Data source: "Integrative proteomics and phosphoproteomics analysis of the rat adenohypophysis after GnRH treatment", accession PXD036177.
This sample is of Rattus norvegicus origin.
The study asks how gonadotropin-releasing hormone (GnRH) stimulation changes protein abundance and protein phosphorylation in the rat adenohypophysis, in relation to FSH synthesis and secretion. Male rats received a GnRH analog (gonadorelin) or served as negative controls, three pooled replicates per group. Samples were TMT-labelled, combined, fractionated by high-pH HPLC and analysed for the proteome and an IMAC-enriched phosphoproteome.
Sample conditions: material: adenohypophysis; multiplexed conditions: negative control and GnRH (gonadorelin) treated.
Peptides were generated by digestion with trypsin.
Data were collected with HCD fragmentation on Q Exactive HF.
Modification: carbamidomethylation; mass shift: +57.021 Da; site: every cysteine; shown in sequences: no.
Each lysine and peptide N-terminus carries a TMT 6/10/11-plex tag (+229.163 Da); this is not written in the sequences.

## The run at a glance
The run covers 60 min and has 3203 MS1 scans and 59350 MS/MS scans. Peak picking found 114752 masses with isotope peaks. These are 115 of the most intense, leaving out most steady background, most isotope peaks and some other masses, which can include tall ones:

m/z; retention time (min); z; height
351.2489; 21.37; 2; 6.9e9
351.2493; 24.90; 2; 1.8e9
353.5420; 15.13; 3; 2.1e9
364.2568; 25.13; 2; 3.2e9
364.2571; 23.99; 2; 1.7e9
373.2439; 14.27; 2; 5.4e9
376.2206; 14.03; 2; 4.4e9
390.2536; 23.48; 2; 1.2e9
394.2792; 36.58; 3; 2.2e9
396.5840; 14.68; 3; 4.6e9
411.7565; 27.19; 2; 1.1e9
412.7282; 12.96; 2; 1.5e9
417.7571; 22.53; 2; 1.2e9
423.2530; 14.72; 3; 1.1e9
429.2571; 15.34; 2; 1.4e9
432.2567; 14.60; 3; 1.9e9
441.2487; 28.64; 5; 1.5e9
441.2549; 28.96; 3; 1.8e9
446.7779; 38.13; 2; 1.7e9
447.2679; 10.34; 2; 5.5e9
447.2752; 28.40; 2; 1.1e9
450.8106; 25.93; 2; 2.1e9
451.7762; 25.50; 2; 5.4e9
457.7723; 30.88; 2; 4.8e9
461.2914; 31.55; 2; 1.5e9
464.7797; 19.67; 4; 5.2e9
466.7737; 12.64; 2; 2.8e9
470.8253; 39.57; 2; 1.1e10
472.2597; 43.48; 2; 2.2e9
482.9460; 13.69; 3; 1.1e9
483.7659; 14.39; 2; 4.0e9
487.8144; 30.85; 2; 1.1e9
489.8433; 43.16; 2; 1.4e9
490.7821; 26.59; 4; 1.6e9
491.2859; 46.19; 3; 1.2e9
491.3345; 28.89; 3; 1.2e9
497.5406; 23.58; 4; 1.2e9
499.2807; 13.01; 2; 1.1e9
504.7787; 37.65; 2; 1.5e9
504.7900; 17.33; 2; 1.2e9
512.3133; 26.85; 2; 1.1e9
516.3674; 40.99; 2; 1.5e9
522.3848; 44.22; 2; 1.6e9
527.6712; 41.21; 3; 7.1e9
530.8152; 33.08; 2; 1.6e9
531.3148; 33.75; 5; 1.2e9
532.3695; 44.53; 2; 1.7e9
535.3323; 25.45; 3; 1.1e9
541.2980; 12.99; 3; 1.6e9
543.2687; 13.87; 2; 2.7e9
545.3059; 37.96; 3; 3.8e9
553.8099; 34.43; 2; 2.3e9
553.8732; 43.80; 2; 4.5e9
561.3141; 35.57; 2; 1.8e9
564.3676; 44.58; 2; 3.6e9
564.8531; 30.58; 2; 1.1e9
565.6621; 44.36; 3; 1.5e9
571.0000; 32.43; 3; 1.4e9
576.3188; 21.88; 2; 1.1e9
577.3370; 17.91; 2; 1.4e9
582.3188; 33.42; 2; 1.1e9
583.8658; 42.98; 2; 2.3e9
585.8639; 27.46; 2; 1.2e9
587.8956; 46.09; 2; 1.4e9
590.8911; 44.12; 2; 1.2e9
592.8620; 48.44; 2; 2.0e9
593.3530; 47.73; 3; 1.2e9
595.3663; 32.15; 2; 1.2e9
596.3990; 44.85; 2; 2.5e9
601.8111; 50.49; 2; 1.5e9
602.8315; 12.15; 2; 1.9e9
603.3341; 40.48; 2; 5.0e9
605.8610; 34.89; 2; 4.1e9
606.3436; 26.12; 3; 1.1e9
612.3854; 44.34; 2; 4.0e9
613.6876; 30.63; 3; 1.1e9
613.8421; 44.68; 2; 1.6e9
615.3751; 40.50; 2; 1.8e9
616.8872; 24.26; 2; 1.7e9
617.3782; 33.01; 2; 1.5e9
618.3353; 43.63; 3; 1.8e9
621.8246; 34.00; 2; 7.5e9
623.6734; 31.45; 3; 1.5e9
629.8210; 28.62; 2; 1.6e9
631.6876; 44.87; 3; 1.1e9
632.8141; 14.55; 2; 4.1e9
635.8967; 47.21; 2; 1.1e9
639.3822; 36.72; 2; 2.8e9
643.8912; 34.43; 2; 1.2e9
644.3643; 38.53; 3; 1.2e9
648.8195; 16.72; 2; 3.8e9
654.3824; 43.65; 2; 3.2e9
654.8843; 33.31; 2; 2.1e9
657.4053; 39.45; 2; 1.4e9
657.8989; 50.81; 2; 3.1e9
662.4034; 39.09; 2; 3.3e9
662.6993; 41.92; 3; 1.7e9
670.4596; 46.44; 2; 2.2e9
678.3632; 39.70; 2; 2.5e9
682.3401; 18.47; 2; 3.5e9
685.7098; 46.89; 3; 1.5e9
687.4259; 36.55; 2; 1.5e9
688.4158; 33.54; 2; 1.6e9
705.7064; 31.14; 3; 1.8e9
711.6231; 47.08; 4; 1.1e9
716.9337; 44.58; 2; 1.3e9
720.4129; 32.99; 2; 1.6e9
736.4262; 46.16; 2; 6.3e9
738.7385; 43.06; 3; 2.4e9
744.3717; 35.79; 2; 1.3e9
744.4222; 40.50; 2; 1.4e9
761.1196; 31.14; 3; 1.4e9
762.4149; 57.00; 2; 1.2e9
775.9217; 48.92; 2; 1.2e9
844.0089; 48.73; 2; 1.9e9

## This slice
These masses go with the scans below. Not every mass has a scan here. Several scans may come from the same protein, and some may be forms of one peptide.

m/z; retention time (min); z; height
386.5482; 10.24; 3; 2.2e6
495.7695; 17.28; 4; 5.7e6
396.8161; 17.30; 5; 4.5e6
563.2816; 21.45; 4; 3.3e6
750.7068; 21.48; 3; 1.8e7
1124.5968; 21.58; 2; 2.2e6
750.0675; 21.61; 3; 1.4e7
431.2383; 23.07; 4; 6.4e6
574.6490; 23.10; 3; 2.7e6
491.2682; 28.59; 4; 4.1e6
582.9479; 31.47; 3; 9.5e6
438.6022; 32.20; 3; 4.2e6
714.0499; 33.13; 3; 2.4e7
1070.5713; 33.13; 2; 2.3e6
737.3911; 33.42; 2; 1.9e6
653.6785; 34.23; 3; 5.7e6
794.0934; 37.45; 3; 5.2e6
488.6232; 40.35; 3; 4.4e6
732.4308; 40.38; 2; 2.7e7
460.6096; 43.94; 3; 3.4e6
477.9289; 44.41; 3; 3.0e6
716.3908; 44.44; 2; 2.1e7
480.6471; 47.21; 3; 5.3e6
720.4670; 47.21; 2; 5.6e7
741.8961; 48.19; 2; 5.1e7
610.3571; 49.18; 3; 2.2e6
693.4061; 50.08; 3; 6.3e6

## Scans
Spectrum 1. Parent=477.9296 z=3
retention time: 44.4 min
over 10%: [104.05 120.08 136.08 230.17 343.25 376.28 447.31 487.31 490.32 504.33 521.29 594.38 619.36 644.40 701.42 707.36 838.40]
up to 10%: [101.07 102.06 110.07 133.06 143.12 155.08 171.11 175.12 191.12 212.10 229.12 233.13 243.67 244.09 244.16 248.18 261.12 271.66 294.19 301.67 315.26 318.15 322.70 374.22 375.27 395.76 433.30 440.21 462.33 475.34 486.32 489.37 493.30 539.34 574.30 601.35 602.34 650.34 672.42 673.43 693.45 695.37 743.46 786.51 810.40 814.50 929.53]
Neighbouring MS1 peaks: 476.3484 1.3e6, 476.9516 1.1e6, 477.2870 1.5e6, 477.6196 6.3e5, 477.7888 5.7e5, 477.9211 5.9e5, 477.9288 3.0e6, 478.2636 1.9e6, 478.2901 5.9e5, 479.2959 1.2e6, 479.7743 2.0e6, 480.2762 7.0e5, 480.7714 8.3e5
Matched peaks: 376.28 (y1) | 120.08 (immonium F) | 447.31 (y2) | 230.17 (intact tag) | 707.36 (b5) | 594.38 (y3) | 104.05 (immonium M) | 838.40 (b6) | 521.29 (b3) | 810.40 (a6) | 650.34 (b4) | 102.06 (immonium E) | 374.22 (b2) | 493.30 (a3)
Match: SGFEGMFAK
Assignment confidence: near certain
Source protein: E3 SUMO-protein ligase RanBP2 (Ranbp2, A0A8I5YC36)
Probably co-isolated: LFPGGLDQK [z=3] - 490.32 (b2) | 504.33 (y2) | 619.36 (y3) | 701.42 (b5) | 814.50 (b6) | 929.53 (b7)

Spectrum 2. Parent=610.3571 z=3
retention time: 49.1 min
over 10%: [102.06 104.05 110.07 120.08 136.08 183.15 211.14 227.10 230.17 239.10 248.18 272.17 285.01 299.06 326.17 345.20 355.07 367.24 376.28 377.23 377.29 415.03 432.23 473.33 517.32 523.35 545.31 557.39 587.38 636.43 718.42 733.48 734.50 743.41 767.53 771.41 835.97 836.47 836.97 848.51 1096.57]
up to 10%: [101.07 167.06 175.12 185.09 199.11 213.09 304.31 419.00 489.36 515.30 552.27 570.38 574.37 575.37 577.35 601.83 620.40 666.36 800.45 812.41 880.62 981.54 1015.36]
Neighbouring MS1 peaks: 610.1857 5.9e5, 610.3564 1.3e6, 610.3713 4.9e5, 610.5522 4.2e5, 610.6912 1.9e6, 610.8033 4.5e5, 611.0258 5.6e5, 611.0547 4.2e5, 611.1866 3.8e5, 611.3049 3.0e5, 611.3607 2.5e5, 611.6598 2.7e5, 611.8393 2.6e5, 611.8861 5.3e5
Matched peaks: 376.28 (y1) | 523.35 (y2) | 771.41 (b5) | 733.48 (y4) | 545.31 (b3) | 326.17 (internal PID) | 183.15 (internal IP-28) | 230.17 (intact tag) | 120.08 (immonium F) | 345.20 (b1) | 848.51 (y5) | 636.43 (y3) | 211.14 (internal IP) | 367.24 (y4^2+) | 1096.57 (b8) | 432.23 (b2) | 517.32 (a3) | 743.41 (a5) | 227.10 (internal PE) | 102.06 (immonium E) | 213.09 (internal DP) | 185.09 (internal DP-28) | 199.11 (internal PE-28) | 981.54 (b7) | 552.27 (internal PEPID)
Match: N[Deamidated]SIPEPIDPLFK
Assignment confidence: near certain
Source protein: E3 SUMO-protein ligase RanBP2 (Ranbp2, A0A8I5YC36)

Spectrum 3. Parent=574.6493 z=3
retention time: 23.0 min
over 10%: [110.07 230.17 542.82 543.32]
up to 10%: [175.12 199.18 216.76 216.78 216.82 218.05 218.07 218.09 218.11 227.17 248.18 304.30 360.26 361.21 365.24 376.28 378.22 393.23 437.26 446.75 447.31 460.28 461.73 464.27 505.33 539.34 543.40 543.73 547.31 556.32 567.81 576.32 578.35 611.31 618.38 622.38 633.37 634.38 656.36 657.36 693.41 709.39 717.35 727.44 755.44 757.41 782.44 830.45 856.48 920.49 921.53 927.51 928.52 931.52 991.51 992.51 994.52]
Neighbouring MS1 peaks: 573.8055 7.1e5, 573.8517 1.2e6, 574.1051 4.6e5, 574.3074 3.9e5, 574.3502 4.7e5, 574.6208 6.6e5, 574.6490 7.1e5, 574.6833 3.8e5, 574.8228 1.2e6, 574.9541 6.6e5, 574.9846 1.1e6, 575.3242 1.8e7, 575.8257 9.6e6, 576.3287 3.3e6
Matched peaks: 110.07 (immonium H) | 542.82 (b7-18^2+) | 230.17 (intact tag) | 717.35 (y6) | 755.44 (b4) | 446.75 (b5^2+) | 618.38 (b3) | 175.12 (y1) | 830.45 (y7) | 727.44 (a4) | 378.22 (b4^2+)
Match: QLFHHLPQETSR
Assignment confidence: very likely
Source protein: E3 SUMO-protein ligase RanBP2 (Ranbp2, A0A8I5YC36)

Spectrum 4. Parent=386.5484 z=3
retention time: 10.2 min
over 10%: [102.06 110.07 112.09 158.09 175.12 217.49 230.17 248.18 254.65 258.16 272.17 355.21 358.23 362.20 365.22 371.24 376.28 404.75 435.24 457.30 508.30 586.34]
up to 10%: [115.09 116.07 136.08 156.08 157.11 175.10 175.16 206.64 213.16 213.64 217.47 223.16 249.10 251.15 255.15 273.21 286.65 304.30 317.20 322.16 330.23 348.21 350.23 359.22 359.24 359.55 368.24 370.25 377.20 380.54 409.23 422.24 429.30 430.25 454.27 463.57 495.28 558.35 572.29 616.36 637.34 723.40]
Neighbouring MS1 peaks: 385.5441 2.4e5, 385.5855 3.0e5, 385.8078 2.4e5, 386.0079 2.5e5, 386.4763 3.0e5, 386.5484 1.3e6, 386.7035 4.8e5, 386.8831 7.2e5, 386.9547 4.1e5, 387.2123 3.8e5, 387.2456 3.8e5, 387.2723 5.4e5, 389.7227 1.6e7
Matched peaks: 110.07 (immonium H) | 175.12 (y1) | 586.34 (b3) | 371.24 (y3-64) | 230.17 (intact tag) | 358.23 (b1) | 365.22 (parent-64^3+) | 457.30 (b2) | 258.16 (y2-64) | 508.30 (y4-64) | 102.06 (immonium E) | 254.65 (y4-64^2+) | 362.20 (b4^2+) | 158.09 (y1-17) | 112.09 (immonium R-17) | 435.24 (y3) | 330.23 (a1) | 558.35 (a3) | 322.16 (y2) | 429.30 (a2) | 637.34 (y5-64) | 286.65 (y4^2+) | 723.40 (b4) | 572.29 (y4) | 251.15 (internal HI) | 223.16 (internal HI-28) | 157.11 (y1-18)
Match: QVEHIM[Oxidation]R
Assignment confidence: near certain
Source protein: Thymidylate synthase (Tyms, P45352)

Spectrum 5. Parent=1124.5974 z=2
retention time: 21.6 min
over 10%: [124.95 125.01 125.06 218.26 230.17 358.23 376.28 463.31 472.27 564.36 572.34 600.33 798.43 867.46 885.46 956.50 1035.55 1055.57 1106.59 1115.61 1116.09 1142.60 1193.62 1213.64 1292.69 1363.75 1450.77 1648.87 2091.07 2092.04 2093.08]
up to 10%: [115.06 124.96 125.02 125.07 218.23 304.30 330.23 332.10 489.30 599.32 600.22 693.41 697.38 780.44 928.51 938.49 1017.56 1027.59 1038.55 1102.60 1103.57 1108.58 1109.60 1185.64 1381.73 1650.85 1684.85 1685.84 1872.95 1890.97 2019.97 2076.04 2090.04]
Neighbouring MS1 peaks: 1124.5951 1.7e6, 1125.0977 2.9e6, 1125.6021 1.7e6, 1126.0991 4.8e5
Matched peaks: 600.33 (b3) | 1035.55 (y8) | 1116.09 (parent-17^2+) | 1193.62 (y10) | 1648.87 (y15) | 1213.64 (b10) | 1055.57 (b8) | 230.17 (intact tag) | 358.23 (b1) | 956.50 (b7) | 572.34 (a3) | 472.27 (b2) | 564.36 (y3) | 1142.60 (b9) | 1106.59 (y9) | 376.28 (y1) | 1292.69 (y11) | 463.31 (y2) | 867.46 (y6) | 885.46 (b6) | 798.43 (b5) | 1450.77 (y13) | 938.49 (y7) | 780.44 (y5) | 1890.97 (y17) | 1017.56 (y8-18) | 330.23 (a1) | 1684.85 (b15) | 928.51 (a7) | 1038.55 (b8-17) | 1185.64 (a10) | 1381.73 (b12) | 697.38 (b4)
Match: QNQPTSAVSAPASSETSK
Assignment confidence: near certain
Source protein: E3 SUMO-protein ligase RanBP2 (Ranbp2, A0A8I5YC36)

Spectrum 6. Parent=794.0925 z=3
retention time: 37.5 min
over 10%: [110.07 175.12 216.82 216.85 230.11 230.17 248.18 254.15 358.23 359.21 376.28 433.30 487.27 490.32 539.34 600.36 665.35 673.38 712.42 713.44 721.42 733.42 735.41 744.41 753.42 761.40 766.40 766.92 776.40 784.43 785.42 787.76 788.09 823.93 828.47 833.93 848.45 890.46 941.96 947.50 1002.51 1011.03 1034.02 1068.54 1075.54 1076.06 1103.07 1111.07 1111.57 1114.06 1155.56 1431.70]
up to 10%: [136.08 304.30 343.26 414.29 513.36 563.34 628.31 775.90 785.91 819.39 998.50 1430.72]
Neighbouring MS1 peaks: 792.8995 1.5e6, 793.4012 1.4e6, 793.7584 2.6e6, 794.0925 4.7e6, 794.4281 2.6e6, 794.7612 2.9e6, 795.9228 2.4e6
Matched peaks: 776.40 (y9^2+) | 230.17 (intact tag) | 823.93 (b10^2+) | 733.42 (y4) | 376.28 (y1) | 766.40 (b9^2+) | 828.47 (b5) | 788.09 (parent-17^3+) | 359.21 (b1) | 787.76 (parent-18^3+) | 713.44 (b4) | 600.36 (b3) | 487.27 (b2) | 490.32 (y2) | 1011.03 (y13^2+) | 890.46 (y11^2+) | 848.45 (y5) | 1002.51 (b13^2+) | 673.38 (b7^2+) | 833.93 (y10^2+)
Match: EQLLDCKGEDGWNK isolated at M+1
Assignment confidence: near certain
Source protein: E3 SUMO-protein ligase RanBP2 (Ranbp2, A0A8I5YC36)

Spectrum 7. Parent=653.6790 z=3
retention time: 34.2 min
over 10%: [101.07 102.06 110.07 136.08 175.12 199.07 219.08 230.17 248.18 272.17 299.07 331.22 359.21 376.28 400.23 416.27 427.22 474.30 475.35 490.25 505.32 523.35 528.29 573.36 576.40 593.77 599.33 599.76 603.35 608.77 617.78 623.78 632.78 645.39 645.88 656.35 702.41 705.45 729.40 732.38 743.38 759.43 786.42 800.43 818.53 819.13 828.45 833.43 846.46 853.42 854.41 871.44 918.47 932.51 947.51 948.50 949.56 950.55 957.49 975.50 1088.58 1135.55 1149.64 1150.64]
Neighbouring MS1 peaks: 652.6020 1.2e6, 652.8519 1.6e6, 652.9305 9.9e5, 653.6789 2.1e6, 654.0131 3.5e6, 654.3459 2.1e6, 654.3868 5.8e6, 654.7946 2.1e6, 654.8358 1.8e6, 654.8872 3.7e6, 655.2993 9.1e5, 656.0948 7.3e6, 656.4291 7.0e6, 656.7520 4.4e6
Matched peaks: 743.38 (y7) | 230.17 (intact tag) | 975.50 (b7) | 656.35 (y6) | 871.44 (y8) | 102.06 (immonium E) | 573.36 (b3) | 272.17 (y2) | 846.46 (b6) | 702.41 (b4) | 175.12 (y1) | 759.43 (b5) | 474.30 (b2) | 828.45 (b6-18) | 101.07 (immonium Q) | 854.41 (y8-17) | 1088.58 (b8) | 599.33 (y5) | 528.29 (y4) | 947.51 (a7) | 853.42 (y8-18) | 400.23 (y3) | 957.49 (b7-18) | 427.22 (y8-18^2+)
Match: MLVEGSELQSGAQQPR
Assignment confidence: near certain
Source protein: Thymidylate synthase (Tyms, P45352)

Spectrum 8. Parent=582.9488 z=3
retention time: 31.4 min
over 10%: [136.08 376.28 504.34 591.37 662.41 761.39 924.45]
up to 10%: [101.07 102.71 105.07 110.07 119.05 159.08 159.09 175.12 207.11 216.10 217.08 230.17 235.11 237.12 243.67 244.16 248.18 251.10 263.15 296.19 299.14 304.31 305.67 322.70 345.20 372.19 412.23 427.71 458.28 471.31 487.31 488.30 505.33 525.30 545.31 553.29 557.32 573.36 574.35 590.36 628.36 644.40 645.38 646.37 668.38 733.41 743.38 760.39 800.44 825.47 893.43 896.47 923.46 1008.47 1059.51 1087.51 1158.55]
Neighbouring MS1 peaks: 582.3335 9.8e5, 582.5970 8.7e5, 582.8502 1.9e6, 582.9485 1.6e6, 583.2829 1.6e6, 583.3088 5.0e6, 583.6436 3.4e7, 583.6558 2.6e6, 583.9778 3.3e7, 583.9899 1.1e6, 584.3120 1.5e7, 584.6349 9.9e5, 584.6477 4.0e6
Matched peaks: 230.17 (intact tag) | 159.09 (immonium W) | 553.29 (b3) | 646.37 (y5) | 110.07 (immonium H) | 175.12 (y1) | 525.30 (a3) | 427.71 (b5^2+) | 1008.47 (y8) | 893.43 (y7) | 733.41 (y6)
Match: EGHWDCSVCLVR
Assignment confidence: likely
Source protein: E3 SUMO-protein ligase RanBP2 (Ranbp2, A0A8I5YC36), if the peptide is right

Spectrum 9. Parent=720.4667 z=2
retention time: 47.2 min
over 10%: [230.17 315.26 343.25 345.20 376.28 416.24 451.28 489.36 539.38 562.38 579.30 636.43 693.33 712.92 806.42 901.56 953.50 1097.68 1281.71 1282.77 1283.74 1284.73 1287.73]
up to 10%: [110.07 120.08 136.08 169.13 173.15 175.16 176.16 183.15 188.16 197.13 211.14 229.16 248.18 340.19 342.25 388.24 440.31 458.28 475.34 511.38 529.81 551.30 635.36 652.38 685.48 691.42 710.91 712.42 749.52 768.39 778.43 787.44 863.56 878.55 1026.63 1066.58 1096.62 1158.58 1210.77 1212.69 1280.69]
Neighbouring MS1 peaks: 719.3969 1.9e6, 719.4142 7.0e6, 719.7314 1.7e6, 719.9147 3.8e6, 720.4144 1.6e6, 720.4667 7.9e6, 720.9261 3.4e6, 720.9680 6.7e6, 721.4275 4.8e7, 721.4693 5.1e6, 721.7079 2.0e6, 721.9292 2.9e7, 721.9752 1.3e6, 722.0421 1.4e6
Matched peaks: 230.17 (intact tag) | 343.25 (b1) | 1097.68 (y8) | 376.28 (y1) | 901.56 (y6) | 315.26 (a1) | 539.38 (b3) | 636.43 (b4) | 562.38 (y3) | 451.28 (y6^2+) | 691.42 (y4) | 511.38 (a3) | 749.52 (b5) | 440.31 (b2) | 475.34 (y2) | 211.14 (internal PL) | 169.13 (internal PV-28) | 183.15 (internal PL-28) | 340.19 (internal PLE) | 197.13 (internal PV) | 878.55 (b6)
Match: LPVPLESVK
Assignment confidence: near certain
Source protein: E3 SUMO-protein ligase RanBP2 (Ranbp2, A0A8I5YC36)
Probably co-isolated: DAYNIFLK [z=2] - 416.24 (b2) | 489.36 (y2) | 579.30 (b3) | 806.42 (b5) | 863.56 (y5) | 953.50 (b6) | 1066.58 (b7)

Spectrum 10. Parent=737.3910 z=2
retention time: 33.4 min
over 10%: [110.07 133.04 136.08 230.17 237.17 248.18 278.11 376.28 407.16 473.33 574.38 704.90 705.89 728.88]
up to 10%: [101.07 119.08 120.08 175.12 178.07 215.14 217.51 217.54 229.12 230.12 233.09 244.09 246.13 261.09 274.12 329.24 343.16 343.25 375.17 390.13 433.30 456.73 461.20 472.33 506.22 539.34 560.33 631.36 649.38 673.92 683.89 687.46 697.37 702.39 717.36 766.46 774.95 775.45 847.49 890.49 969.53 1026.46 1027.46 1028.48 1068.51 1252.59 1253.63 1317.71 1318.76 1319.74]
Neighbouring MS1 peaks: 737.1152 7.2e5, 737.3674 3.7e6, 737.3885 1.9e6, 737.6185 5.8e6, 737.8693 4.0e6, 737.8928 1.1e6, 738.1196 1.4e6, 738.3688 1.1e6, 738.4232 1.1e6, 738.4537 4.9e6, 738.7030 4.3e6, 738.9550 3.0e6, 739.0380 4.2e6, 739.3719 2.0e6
Matched peaks: none
Match: unknown

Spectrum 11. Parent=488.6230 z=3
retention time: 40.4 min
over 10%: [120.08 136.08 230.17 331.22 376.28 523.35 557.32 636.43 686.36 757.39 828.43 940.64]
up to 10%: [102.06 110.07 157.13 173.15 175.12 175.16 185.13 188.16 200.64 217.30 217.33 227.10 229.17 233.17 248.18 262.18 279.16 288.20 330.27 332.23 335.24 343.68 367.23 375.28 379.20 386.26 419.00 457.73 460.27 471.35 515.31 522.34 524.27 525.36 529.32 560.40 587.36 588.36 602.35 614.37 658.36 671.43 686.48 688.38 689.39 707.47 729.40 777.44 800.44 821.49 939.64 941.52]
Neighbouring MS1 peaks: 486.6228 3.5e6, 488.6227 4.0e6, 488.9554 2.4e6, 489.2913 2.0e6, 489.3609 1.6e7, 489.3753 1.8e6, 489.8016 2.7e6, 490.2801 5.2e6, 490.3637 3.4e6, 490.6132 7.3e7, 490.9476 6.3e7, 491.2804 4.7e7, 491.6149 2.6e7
Matched peaks: 376.28 (y1) | 523.35 (y2) | 230.17 (intact tag) | 686.36 (b4) | 757.39 (b5) | 120.08 (immonium F) | 828.43 (b6) | 636.43 (y3) | 557.32 (b3) | 331.22 (b1) | 102.06 (immonium E) | 707.47 (y4) | 227.10 (internal PE) | 157.13 (internal AL-28) | 800.44 (a6) | 729.40 (a5) | 658.36 (a4) | 941.52 (b7) | 262.18 (y2^2+) | 529.32 (a3) | 185.13 (internal AL)
Match: TPEEAALFK
Assignment confidence: near certain
Source protein: E3 SUMO-protein ligase RanBP2 (Ranbp2, A0A8I5YC36)

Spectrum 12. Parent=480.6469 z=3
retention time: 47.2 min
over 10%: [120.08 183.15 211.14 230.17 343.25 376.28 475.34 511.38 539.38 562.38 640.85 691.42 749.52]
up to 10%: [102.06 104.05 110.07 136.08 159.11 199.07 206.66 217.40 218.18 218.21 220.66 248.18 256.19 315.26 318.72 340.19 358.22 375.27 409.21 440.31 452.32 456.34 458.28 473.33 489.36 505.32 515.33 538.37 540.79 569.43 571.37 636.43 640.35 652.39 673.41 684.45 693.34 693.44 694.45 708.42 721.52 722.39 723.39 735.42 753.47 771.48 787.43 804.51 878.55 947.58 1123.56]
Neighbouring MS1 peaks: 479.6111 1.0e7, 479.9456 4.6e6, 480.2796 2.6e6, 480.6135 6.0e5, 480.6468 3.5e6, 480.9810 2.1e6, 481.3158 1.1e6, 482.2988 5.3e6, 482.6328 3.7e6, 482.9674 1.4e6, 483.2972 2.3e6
Same neutral mass as scan 9, at another charge and at about the same time. The peaks in common include scan 9's b3, b4, b5, b6, y1, y2, y3 and y4.
Matched peaks: 539.38 (b3) | 376.28 (y1) | 343.25 (b1) | 562.38 (y3) | 230.17 (intact tag) | 691.42 (y4) | 475.34 (y2) | 183.15 (internal PL-28) | 211.14 (internal PL) | 511.38 (a3) | 749.52 (b5) | 673.41 (y4-18) | 340.19 (internal PLE) | 102.06 (immonium E) | 440.31 (b2) | 315.26 (a1) | 804.51 (y5) | 721.52 (a5) | 947.58 (b7-18) | 878.55 (b6) | 636.43 (b4)
Match: LPVPLESVK
Assignment confidence: near certain
Source protein: E3 SUMO-protein ligase RanBP2 (Ranbp2, A0A8I5YC36)

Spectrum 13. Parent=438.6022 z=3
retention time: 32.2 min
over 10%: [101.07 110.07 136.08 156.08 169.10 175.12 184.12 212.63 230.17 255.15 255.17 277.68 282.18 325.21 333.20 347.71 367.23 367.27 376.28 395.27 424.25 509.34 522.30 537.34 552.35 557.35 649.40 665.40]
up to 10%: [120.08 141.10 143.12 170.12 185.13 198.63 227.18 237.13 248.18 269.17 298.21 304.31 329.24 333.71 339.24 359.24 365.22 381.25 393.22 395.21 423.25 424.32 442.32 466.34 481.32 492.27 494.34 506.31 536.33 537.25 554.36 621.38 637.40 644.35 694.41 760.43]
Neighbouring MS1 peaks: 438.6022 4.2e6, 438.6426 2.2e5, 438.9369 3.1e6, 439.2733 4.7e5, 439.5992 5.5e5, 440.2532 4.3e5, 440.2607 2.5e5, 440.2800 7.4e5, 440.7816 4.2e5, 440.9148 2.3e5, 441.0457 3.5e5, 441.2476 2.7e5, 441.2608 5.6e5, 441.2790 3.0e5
Matched peaks: 156.08 (y1) | 110.07 (immonium H) | 537.34 (b3) | 424.25 (b2) | 101.07 (immonium Q) | 282.18 (internal PAL) | 395.27 (internal PALL) | 255.15 (y2) | 230.17 (intact tag) | 169.10 (internal PA) | 665.40 (b4) | 509.34 (a3) | 367.23 (b1) | 333.20 (b4^2+) | 649.40 (y6) | 212.63 (b2^2+) | 325.21 (y6^2+) | 552.35 (y5) | 184.12 (b1^2+) | 141.10 (internal PA-28) | 481.32 (y4) | 494.34 (internal PALLV) | 298.21 (internal ALL) | 269.17 (b3^2+) | 227.18 (internal LL) | 237.13 (y2-18) | 760.43 (y7-17) | 637.40 (a4) | 185.13 (internal AL) | 339.24 (a1)
Match: HGLQPALLVH
Assignment confidence: near certain
Source protein: E3 SUMO-protein ligase RanBP2 (Ranbp2, A0A8I5YC36)

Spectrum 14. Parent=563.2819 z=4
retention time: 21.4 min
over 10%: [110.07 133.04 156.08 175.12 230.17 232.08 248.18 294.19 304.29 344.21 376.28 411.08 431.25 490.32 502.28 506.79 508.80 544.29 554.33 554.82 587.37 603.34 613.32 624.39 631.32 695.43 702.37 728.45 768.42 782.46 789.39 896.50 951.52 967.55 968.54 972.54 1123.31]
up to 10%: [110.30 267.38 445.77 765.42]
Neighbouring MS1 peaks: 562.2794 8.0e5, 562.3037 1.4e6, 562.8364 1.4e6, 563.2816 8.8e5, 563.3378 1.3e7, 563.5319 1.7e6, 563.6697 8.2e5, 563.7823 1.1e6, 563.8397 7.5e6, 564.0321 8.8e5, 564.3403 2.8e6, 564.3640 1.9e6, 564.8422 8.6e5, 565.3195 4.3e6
Matched peaks: 230.17 (intact tag) | 587.37 (y3) | 376.28 (y1) | 294.19 (y3^2+) | 490.32 (y2) | 702.37 (b5) | 344.21 (b1) | 631.32 (b4) | 544.29 (b3) | 613.32 (b4-18) | 789.39 (b6) | 133.04 (immonium C(cam))
Match: NEASASQCIACQNPNK
Assignment confidence: near certain
Source protein: E3 SUMO-protein ligase RanBP2 (Ranbp2, A0A8I5YC36)

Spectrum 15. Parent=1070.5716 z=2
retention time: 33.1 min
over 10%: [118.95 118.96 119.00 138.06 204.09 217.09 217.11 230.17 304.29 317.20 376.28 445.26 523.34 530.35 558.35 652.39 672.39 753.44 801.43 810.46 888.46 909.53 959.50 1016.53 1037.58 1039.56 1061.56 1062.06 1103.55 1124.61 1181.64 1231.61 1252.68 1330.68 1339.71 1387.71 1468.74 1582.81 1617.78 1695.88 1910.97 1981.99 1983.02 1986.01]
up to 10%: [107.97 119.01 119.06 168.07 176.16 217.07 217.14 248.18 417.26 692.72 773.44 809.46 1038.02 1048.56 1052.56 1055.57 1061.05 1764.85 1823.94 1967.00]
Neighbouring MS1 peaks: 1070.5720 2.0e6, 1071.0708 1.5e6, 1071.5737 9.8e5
Matched peaks: 1062.06 (parent-17^2+) | 810.46 (y5) | 1061.56 (parent-18^2+) | 230.17 (intact tag) | 801.43 (b5) | 523.34 (y2) | 376.28 (y1) | 1181.64 (y9) | 1339.71 (y11) | 445.26 (b2) | 1330.68 (b11) | 558.35 (b3) | 888.46 (b6) | 959.50 (b7) | 909.53 (y6) | 672.39 (b4) | 652.39 (y3) | 1252.68 (y10) | 1231.61 (b10) | 317.20 (b1) | 1582.81 (y13) | 1617.78 (b14) | 1037.58 (y7) | 1103.55 (b9) | 753.44 (y4) | 1016.53 (b8) | 530.35 (a3) | 1387.71 (b12) | 1695.88 (y14) | 1468.74 (y12) | 1124.61 (y8) | 1764.85 (b15) | 773.44 (a5) | 417.26 (a2) | 1823.94 (y15)
Match: SQLNESAGSQVGTEFK
Assignment confidence: near certain
Source protein: E3 SUMO-protein ligase RanBP2 (Ranbp2, A0A8I5YC36)

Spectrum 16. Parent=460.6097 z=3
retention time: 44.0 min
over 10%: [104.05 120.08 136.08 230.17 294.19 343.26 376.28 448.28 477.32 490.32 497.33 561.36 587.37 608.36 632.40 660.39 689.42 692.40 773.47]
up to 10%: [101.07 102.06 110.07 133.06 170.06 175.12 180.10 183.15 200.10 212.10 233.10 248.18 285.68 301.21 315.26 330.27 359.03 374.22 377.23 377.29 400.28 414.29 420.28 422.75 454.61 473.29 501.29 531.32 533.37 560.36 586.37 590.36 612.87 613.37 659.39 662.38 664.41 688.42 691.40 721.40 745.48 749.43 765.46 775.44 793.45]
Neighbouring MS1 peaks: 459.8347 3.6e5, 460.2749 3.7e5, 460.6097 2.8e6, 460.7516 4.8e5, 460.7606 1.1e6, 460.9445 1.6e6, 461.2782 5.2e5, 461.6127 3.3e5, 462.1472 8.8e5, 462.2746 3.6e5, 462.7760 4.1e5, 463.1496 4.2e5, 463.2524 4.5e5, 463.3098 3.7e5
Matched peaks: 561.36 (b3) | 587.37 (y3) | 490.32 (y2) | 376.28 (y1) | 692.40 (b4) | 294.19 (y3^2+) | 230.17 (intact tag) | 448.28 (b2) | 104.05 (immonium M) | 120.08 (immonium F) | 793.45 (b5) | 473.29 (y2-17) | 533.37 (a3) | 285.68 (y3-17^2+) | 664.41 (a4) | 454.61 (parent-18^3+) | 688.42 (y4) | 775.44 (b5-18) | 420.28 (a2) | 765.46 (a5) | 212.10 (internal PN) | 233.10 (internal MT)
Match: FALMTPNK
Assignment confidence: near certain
Source protein: E3 SUMO-protein ligase RanBP2 (Ranbp2, A0A8I5YC36)

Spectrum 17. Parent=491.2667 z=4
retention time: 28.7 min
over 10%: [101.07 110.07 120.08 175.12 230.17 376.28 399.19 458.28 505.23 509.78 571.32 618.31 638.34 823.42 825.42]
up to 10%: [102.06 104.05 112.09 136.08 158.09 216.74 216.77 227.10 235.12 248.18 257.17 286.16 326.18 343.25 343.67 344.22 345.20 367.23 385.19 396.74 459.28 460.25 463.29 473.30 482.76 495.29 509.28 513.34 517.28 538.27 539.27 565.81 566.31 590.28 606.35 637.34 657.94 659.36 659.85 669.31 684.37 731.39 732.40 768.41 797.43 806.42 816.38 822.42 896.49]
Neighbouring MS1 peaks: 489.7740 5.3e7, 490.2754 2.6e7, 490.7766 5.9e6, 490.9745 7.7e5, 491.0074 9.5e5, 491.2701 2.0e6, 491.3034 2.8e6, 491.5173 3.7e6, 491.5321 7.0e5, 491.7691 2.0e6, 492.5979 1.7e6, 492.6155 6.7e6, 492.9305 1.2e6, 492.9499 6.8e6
Matched peaks: 110.07 (immonium H) | 175.12 (y1) | 230.17 (intact tag) | 618.31 (b3) | 505.23 (b2) | 517.28 (y9^2+) | 460.25 (y4) | 797.43 (y7) | 158.09 (y1-17) | 896.49 (y8) | 112.09 (immonium R-17) | 565.81 (y10^2+) | 345.20 (b1) | 731.39 (b4)
Match: DCLITPHVSHLSTPR
Assignment confidence: near certain
Source protein: E3 SUMO-protein ligase RanBP2 (Ranbp2, A0A8I5YC36)

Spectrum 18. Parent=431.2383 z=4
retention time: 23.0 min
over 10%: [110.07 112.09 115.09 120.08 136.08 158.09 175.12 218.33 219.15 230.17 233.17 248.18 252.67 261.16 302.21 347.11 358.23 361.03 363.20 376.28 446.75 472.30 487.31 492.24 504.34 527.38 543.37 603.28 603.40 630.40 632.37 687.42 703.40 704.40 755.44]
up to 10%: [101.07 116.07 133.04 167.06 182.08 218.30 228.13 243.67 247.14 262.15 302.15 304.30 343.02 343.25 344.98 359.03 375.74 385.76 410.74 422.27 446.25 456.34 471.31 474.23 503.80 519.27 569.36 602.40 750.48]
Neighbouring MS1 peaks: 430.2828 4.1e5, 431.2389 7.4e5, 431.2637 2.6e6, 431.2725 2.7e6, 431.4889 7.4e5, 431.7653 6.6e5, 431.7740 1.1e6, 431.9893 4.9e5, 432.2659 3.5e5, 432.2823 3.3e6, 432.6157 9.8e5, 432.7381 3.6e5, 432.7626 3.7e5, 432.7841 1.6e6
The same neutral mass as scan 3, in a different charge state and at about the same time. Recurring here: that scan's b4, b5^2+ and y1.
Matched peaks: 110.07 (immonium H) | 175.12 (y1) | 120.08 (immonium F) | 230.17 (intact tag) | 446.75 (b5^2+) | 755.44 (b4) | 158.09 (y1-17) | 492.24 (y4) | 603.28 (y5-17) | 363.20 (y3) | 112.09 (immonium R-17) | 358.23 (b1) | 471.31 (b2) | 262.15 (y2) | 101.07 (immonium Q) | 474.23 (y4-18)
Match: QLFHHLPQETSR
Assignment confidence: near certain
Source protein: E3 SUMO-protein ligase RanBP2 (Ranbp2, A0A8I5YC36)

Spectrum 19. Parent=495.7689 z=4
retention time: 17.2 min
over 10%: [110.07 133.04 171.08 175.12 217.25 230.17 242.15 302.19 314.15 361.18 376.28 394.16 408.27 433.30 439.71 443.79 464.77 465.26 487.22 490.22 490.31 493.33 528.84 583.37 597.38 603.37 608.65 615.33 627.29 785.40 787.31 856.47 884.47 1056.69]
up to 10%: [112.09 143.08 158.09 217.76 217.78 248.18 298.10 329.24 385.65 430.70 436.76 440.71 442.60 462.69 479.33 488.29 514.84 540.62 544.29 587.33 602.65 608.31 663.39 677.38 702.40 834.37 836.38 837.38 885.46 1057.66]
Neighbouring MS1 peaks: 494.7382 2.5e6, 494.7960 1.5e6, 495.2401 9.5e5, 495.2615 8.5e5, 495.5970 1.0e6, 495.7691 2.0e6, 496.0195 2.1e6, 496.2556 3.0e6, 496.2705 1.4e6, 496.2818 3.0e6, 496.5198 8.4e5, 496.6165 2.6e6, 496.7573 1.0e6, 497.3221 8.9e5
Matched peaks: 110.07 (immonium H) | 528.84 (b6^2+) | 175.12 (y1) | 627.29 (y5) | 490.22 (y4) | 493.33 (b5^2+) | 230.17 (intact tag) | 408.27 (b3^2+) | 314.15 (y5^2+) | 787.31 (y6) | 361.18 (y3) | 597.38 (b7^2+) | 394.16 (y6^2+) | 133.04 (immonium C(cam)) | 443.79 (b4^2+) | 242.15 (internal AVA) | 1056.69 (b6) | 298.10 (internal HC) | 602.65 (b12^3+) | 462.69 (y7^2+) | 385.65 (y6-17^2+) | 540.62 (b10^3+) | 112.09 (immonium R-17) | 677.38 (b8^2+) | 158.09 (y1-17)
Match: LKDAVAHCHEADR
Assignment confidence: near certain
Source protein: E3 SUMO-protein ligase RanBP2 (Ranbp2, A0A8I5YC36)

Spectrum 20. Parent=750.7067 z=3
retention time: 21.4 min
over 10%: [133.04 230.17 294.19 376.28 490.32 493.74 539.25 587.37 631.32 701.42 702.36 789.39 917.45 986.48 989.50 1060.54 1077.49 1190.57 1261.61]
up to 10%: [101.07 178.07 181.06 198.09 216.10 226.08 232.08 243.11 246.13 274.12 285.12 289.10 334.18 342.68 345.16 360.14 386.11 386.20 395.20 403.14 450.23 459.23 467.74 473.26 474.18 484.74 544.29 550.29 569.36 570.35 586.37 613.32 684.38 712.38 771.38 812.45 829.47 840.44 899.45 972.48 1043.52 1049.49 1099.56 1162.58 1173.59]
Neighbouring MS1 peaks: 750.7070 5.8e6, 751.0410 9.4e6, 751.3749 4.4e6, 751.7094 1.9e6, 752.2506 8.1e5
The same neutral mass as scan 14, in a different charge state and at about the same time. Recurring here: scan 14's b3, b4, b5, b6, y1, y2, y3 and y3^2+.
Matched peaks: 587.37 (y3) | 701.42 (y4) | 1077.49 (b8) | 702.36 (b5) | 917.45 (b7) | 133.04 (immonium C(cam)) | 376.28 (y1) | 1261.61 (b10) | 1060.54 (y7) | 294.19 (y3^2+) | 789.39 (b6) | 490.32 (y2) | 1190.57 (b9) | 631.32 (b4) | 230.17 (intact tag) | 989.50 (y6) | 289.10 (internal QC) | 829.47 (y5) | 544.29 (b3) | 403.14 (internal CQN) | 198.09 (internal SQ-18) | 232.08 (internal AC) | 812.45 (y5-17) | 899.45 (b7-18) | 101.07 (immonium Q) | 243.11 (internal QN) | 1043.52 (y7-17) | 216.10 (internal SQ) | 771.38 (b6-18) | 246.13 (internal CI-28) | 345.16 (internal CIA) | 360.14 (internal ACQ) | 1049.49 (a8) | 570.35 (y3-17) | 613.32 (b4-18) | 474.18 (internal ACQN) | 569.36 (y3-18) | 1162.58 (a9) | 473.26 (b2) | 274.12 (internal CI) | 972.48 (y6-17)
Match: NEASASQCIACQNPNK
Assignment confidence: near certain
Source protein: E3 SUMO-protein ligase RanBP2 (Ranbp2, A0A8I5YC36)

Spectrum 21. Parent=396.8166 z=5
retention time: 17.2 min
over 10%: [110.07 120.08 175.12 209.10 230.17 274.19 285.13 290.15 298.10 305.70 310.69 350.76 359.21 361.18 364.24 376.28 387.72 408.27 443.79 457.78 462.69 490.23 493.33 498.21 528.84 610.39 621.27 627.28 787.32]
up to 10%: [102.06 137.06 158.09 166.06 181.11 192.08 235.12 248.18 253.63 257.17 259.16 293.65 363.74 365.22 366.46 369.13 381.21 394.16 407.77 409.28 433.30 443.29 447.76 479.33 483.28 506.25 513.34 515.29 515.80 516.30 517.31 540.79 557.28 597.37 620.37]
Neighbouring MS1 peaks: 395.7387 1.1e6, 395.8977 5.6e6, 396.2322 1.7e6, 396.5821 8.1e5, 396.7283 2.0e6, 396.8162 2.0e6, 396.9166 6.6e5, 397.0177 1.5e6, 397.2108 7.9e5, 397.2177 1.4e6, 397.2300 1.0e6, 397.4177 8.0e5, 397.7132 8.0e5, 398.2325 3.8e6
Same neutral mass as scan 19, at another charge and at about the same time. Shared peaks include scan 19's b7^2+, y1, y3, y4, y5, y6, y6^2+ and y7^2+.
Matched peaks: 408.27 (b3^2+) | 443.79 (b4^2+) | 110.07 (immonium H) | 175.12 (y1) | 230.17 (intact tag) | 361.18 (y3) | 787.32 (y6) | 462.69 (y7^2+) | 209.10 (internal AH) | 498.21 (y8^2+) | 493.33 (b5^2+) | 350.76 (b2^2+) | 490.23 (y4) | 627.28 (y5) | 298.10 (internal HC) | 528.84 (b6^2+) | 290.15 (y2) | 102.06 (immonium E) | 394.16 (y6^2+) | 369.13 (internal AHC) | 158.09 (y1-17) | 181.11 (internal AH-28) | 597.37 (b7^2+)
Match: LKDAVAHCHEADR
Assignment confidence: near certain
Source protein: E3 SUMO-protein ligase RanBP2 (Ranbp2, A0A8I5YC36)

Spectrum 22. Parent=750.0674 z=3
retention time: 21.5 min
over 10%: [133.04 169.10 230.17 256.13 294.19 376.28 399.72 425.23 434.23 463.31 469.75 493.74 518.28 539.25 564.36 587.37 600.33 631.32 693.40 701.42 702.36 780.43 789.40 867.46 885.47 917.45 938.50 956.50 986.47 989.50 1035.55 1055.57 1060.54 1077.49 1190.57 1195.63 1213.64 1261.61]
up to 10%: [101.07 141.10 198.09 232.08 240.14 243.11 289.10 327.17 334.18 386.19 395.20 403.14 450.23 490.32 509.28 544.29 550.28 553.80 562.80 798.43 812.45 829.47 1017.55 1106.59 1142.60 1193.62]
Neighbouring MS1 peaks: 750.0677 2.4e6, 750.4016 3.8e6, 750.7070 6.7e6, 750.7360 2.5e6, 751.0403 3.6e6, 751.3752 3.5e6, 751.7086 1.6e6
Same neutral mass as scan 5, in a different charge state and at about the same time. Shared peaks include that scan's y2, y3, y5, y6, y7, y8, y9 and y10.
Matched peaks: 1035.55 (y8) | 600.33 (b3) | 469.75 (y7^2+) | 564.36 (y3) | 376.28 (y1) | 867.46 (y6) | 956.50 (b7) | 425.23 (y6-18^2+) | 518.28 (y8^2+) | 434.23 (y6^2+) | 780.43 (y5) | 463.31 (y2) | 1213.64 (b10) | 230.17 (intact tag) | 169.10 (internal AP) | 693.40 (y4) | 1055.57 (b8) | 885.47 (b6) | 1195.63 (b10-18) | 938.50 (y7) | 256.13 (internal SAP) | 1142.60 (b9) | 798.43 (b5) | 240.14 (internal APA) | 141.10 (internal AP-28) | 1193.62 (y10) | 553.80 (y9^2+) | 1017.55 (y8-18) | 509.28 (y8-18^2+) | 101.07 (immonium Q) | 1106.59 (y9) | 327.17 (internal QPT) | 243.11 (internal NQ)
Match: QNQPTSAVSAPASSETSK
Assignment confidence: near certain
Source protein: E3 SUMO-protein ligase RanBP2 (Ranbp2, A0A8I5YC36)
Probably co-isolated: NEASASQCIACQNPNK [z=3] - 490.32 (y2) | 544.29 (b3) | 587.37 (y3) | 631.32 (b4) | 701.42 (y4) | 702.36 (b5) | 789.40 (b6) | 829.47 (y5) | 917.45 (b7) | 989.50 (y6) | 1060.54 (y7) | 1077.49 (b8) | 1190.57 (b9) | 1261.61 (b10)

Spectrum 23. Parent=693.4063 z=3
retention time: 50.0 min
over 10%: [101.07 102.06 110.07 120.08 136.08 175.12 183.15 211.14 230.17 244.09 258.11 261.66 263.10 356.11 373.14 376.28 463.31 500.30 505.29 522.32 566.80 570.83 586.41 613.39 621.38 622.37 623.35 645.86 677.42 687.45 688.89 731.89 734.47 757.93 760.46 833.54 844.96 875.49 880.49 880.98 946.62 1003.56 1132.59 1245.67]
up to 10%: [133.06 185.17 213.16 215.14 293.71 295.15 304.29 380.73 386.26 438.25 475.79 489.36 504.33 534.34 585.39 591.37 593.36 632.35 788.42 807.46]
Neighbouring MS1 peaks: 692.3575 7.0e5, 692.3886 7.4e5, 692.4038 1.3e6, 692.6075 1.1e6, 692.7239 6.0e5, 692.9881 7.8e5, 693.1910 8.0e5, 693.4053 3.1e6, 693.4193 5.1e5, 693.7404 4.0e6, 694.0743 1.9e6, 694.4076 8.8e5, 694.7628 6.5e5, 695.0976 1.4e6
Matched peaks: 522.32 (y4) | 734.47 (y6) | 613.39 (b4) | 120.08 (immonium F) | 833.54 (y7) | 760.46 (b5) | 875.49 (b6) | 1132.59 (b8) | 621.38 (y5) | 500.30 (b3) | 230.17 (intact tag) | 946.62 (y8) | 175.12 (y1) | 244.09 (internal DQ) | 258.11 (internal QE) | 263.10 (internal FD) | 102.06 (immonium E) | 211.14 (internal PI) | 373.14 (internal DQE) | 183.15 (internal PI-28) | 110.07 (immonium H) | 1245.67 (b9) | 505.29 (y4-17) | 101.07 (immonium Q) | 261.66 (y4^2+) | 213.16 (internal LV) | 386.26 (b2) | 185.17 (internal LV-28) | 295.15 (y2-17) | 585.39 (a4) | 593.36 (y10-18^2+)
Match: GVNLFDQELVLVPIHR
Assignment confidence: near certain
Source protein: Sentrin-specific protease 2 (Senp2, Q9EQE1)

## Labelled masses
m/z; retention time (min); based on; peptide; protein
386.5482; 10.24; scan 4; QVEHIM[Oxidation]R; Tyms
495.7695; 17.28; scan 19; LKDAVAHCHEADR; Ranbp2
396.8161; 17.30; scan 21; LKDAVAHCHEADR; Ranbp2
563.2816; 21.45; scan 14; NEASASQCIACQNPNK; Ranbp2
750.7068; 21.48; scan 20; NEASASQCIACQNPNK; Ranbp2
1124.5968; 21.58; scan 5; QNQPTSAVSAPASSETSK; Ranbp2
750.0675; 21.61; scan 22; QNQPTSAVSAPASSETSK; Ranbp2
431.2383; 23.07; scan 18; QLFHHLPQETSR; Ranbp2
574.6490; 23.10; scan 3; QLFHHLPQETSR; Ranbp2
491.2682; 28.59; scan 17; DCLITPHVSHLSTPR; Ranbp2
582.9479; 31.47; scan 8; EGHWDCSVCLVR (uncertain); Ranbp2, if the peptide is right
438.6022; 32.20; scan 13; HGLQPALLVH; Ranbp2
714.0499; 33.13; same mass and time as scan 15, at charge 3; SQLNESAGSQVGTEFK; Ranbp2
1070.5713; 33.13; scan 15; SQLNESAGSQVGTEFK; Ranbp2
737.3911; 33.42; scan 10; unknown; -
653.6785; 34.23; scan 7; MLVEGSELQSGAQQPR; Tyms
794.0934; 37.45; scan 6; EQLLDCKGEDGWNK isolated at M+1; Ranbp2
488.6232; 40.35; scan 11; TPEEAALFK; Ranbp2
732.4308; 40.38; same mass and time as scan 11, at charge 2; TPEEAALFK; Ranbp2
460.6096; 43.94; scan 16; FALMTPNK; Ranbp2
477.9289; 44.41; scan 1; SGFEGMFAK; Ranbp2
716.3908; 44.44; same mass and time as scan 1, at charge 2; SGFEGMFAK; Ranbp2
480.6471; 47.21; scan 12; LPVPLESVK; Ranbp2
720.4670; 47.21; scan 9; LPVPLESVK; Ranbp2
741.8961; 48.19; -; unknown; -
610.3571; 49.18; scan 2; N[Deamidated]SIPEPIDPLFK; Ranbp2
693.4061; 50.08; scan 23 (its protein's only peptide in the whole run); GVNLFDQELVLVPIHR; Senp2 (rests on one peptide)

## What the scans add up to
- Scans 1, 2, 3, 5, 6, 9, 11, 12, 13, 14, 15, 16, 17, 18, 19, 20, 21 and 22: 13 peptides of E3 SUMO-protein ligase RanBP2 (Ranbp2, A0A8I5YC36). These scans cover residues 136-149, 181-193, 459-470, 568-577, 620-631, 735-743, 1281-1289, 1403-1410, 1587-1595, 1609-1642, 1701-1716 and 2321-2335 of its 3114 residues. Scan 8 may belong here too.
- Scans 4 and 7: 2 peptides of Thymidylate synthase (Tyms, P45352). These scans cover residues 1-16 and 30-36 of its 307 residues.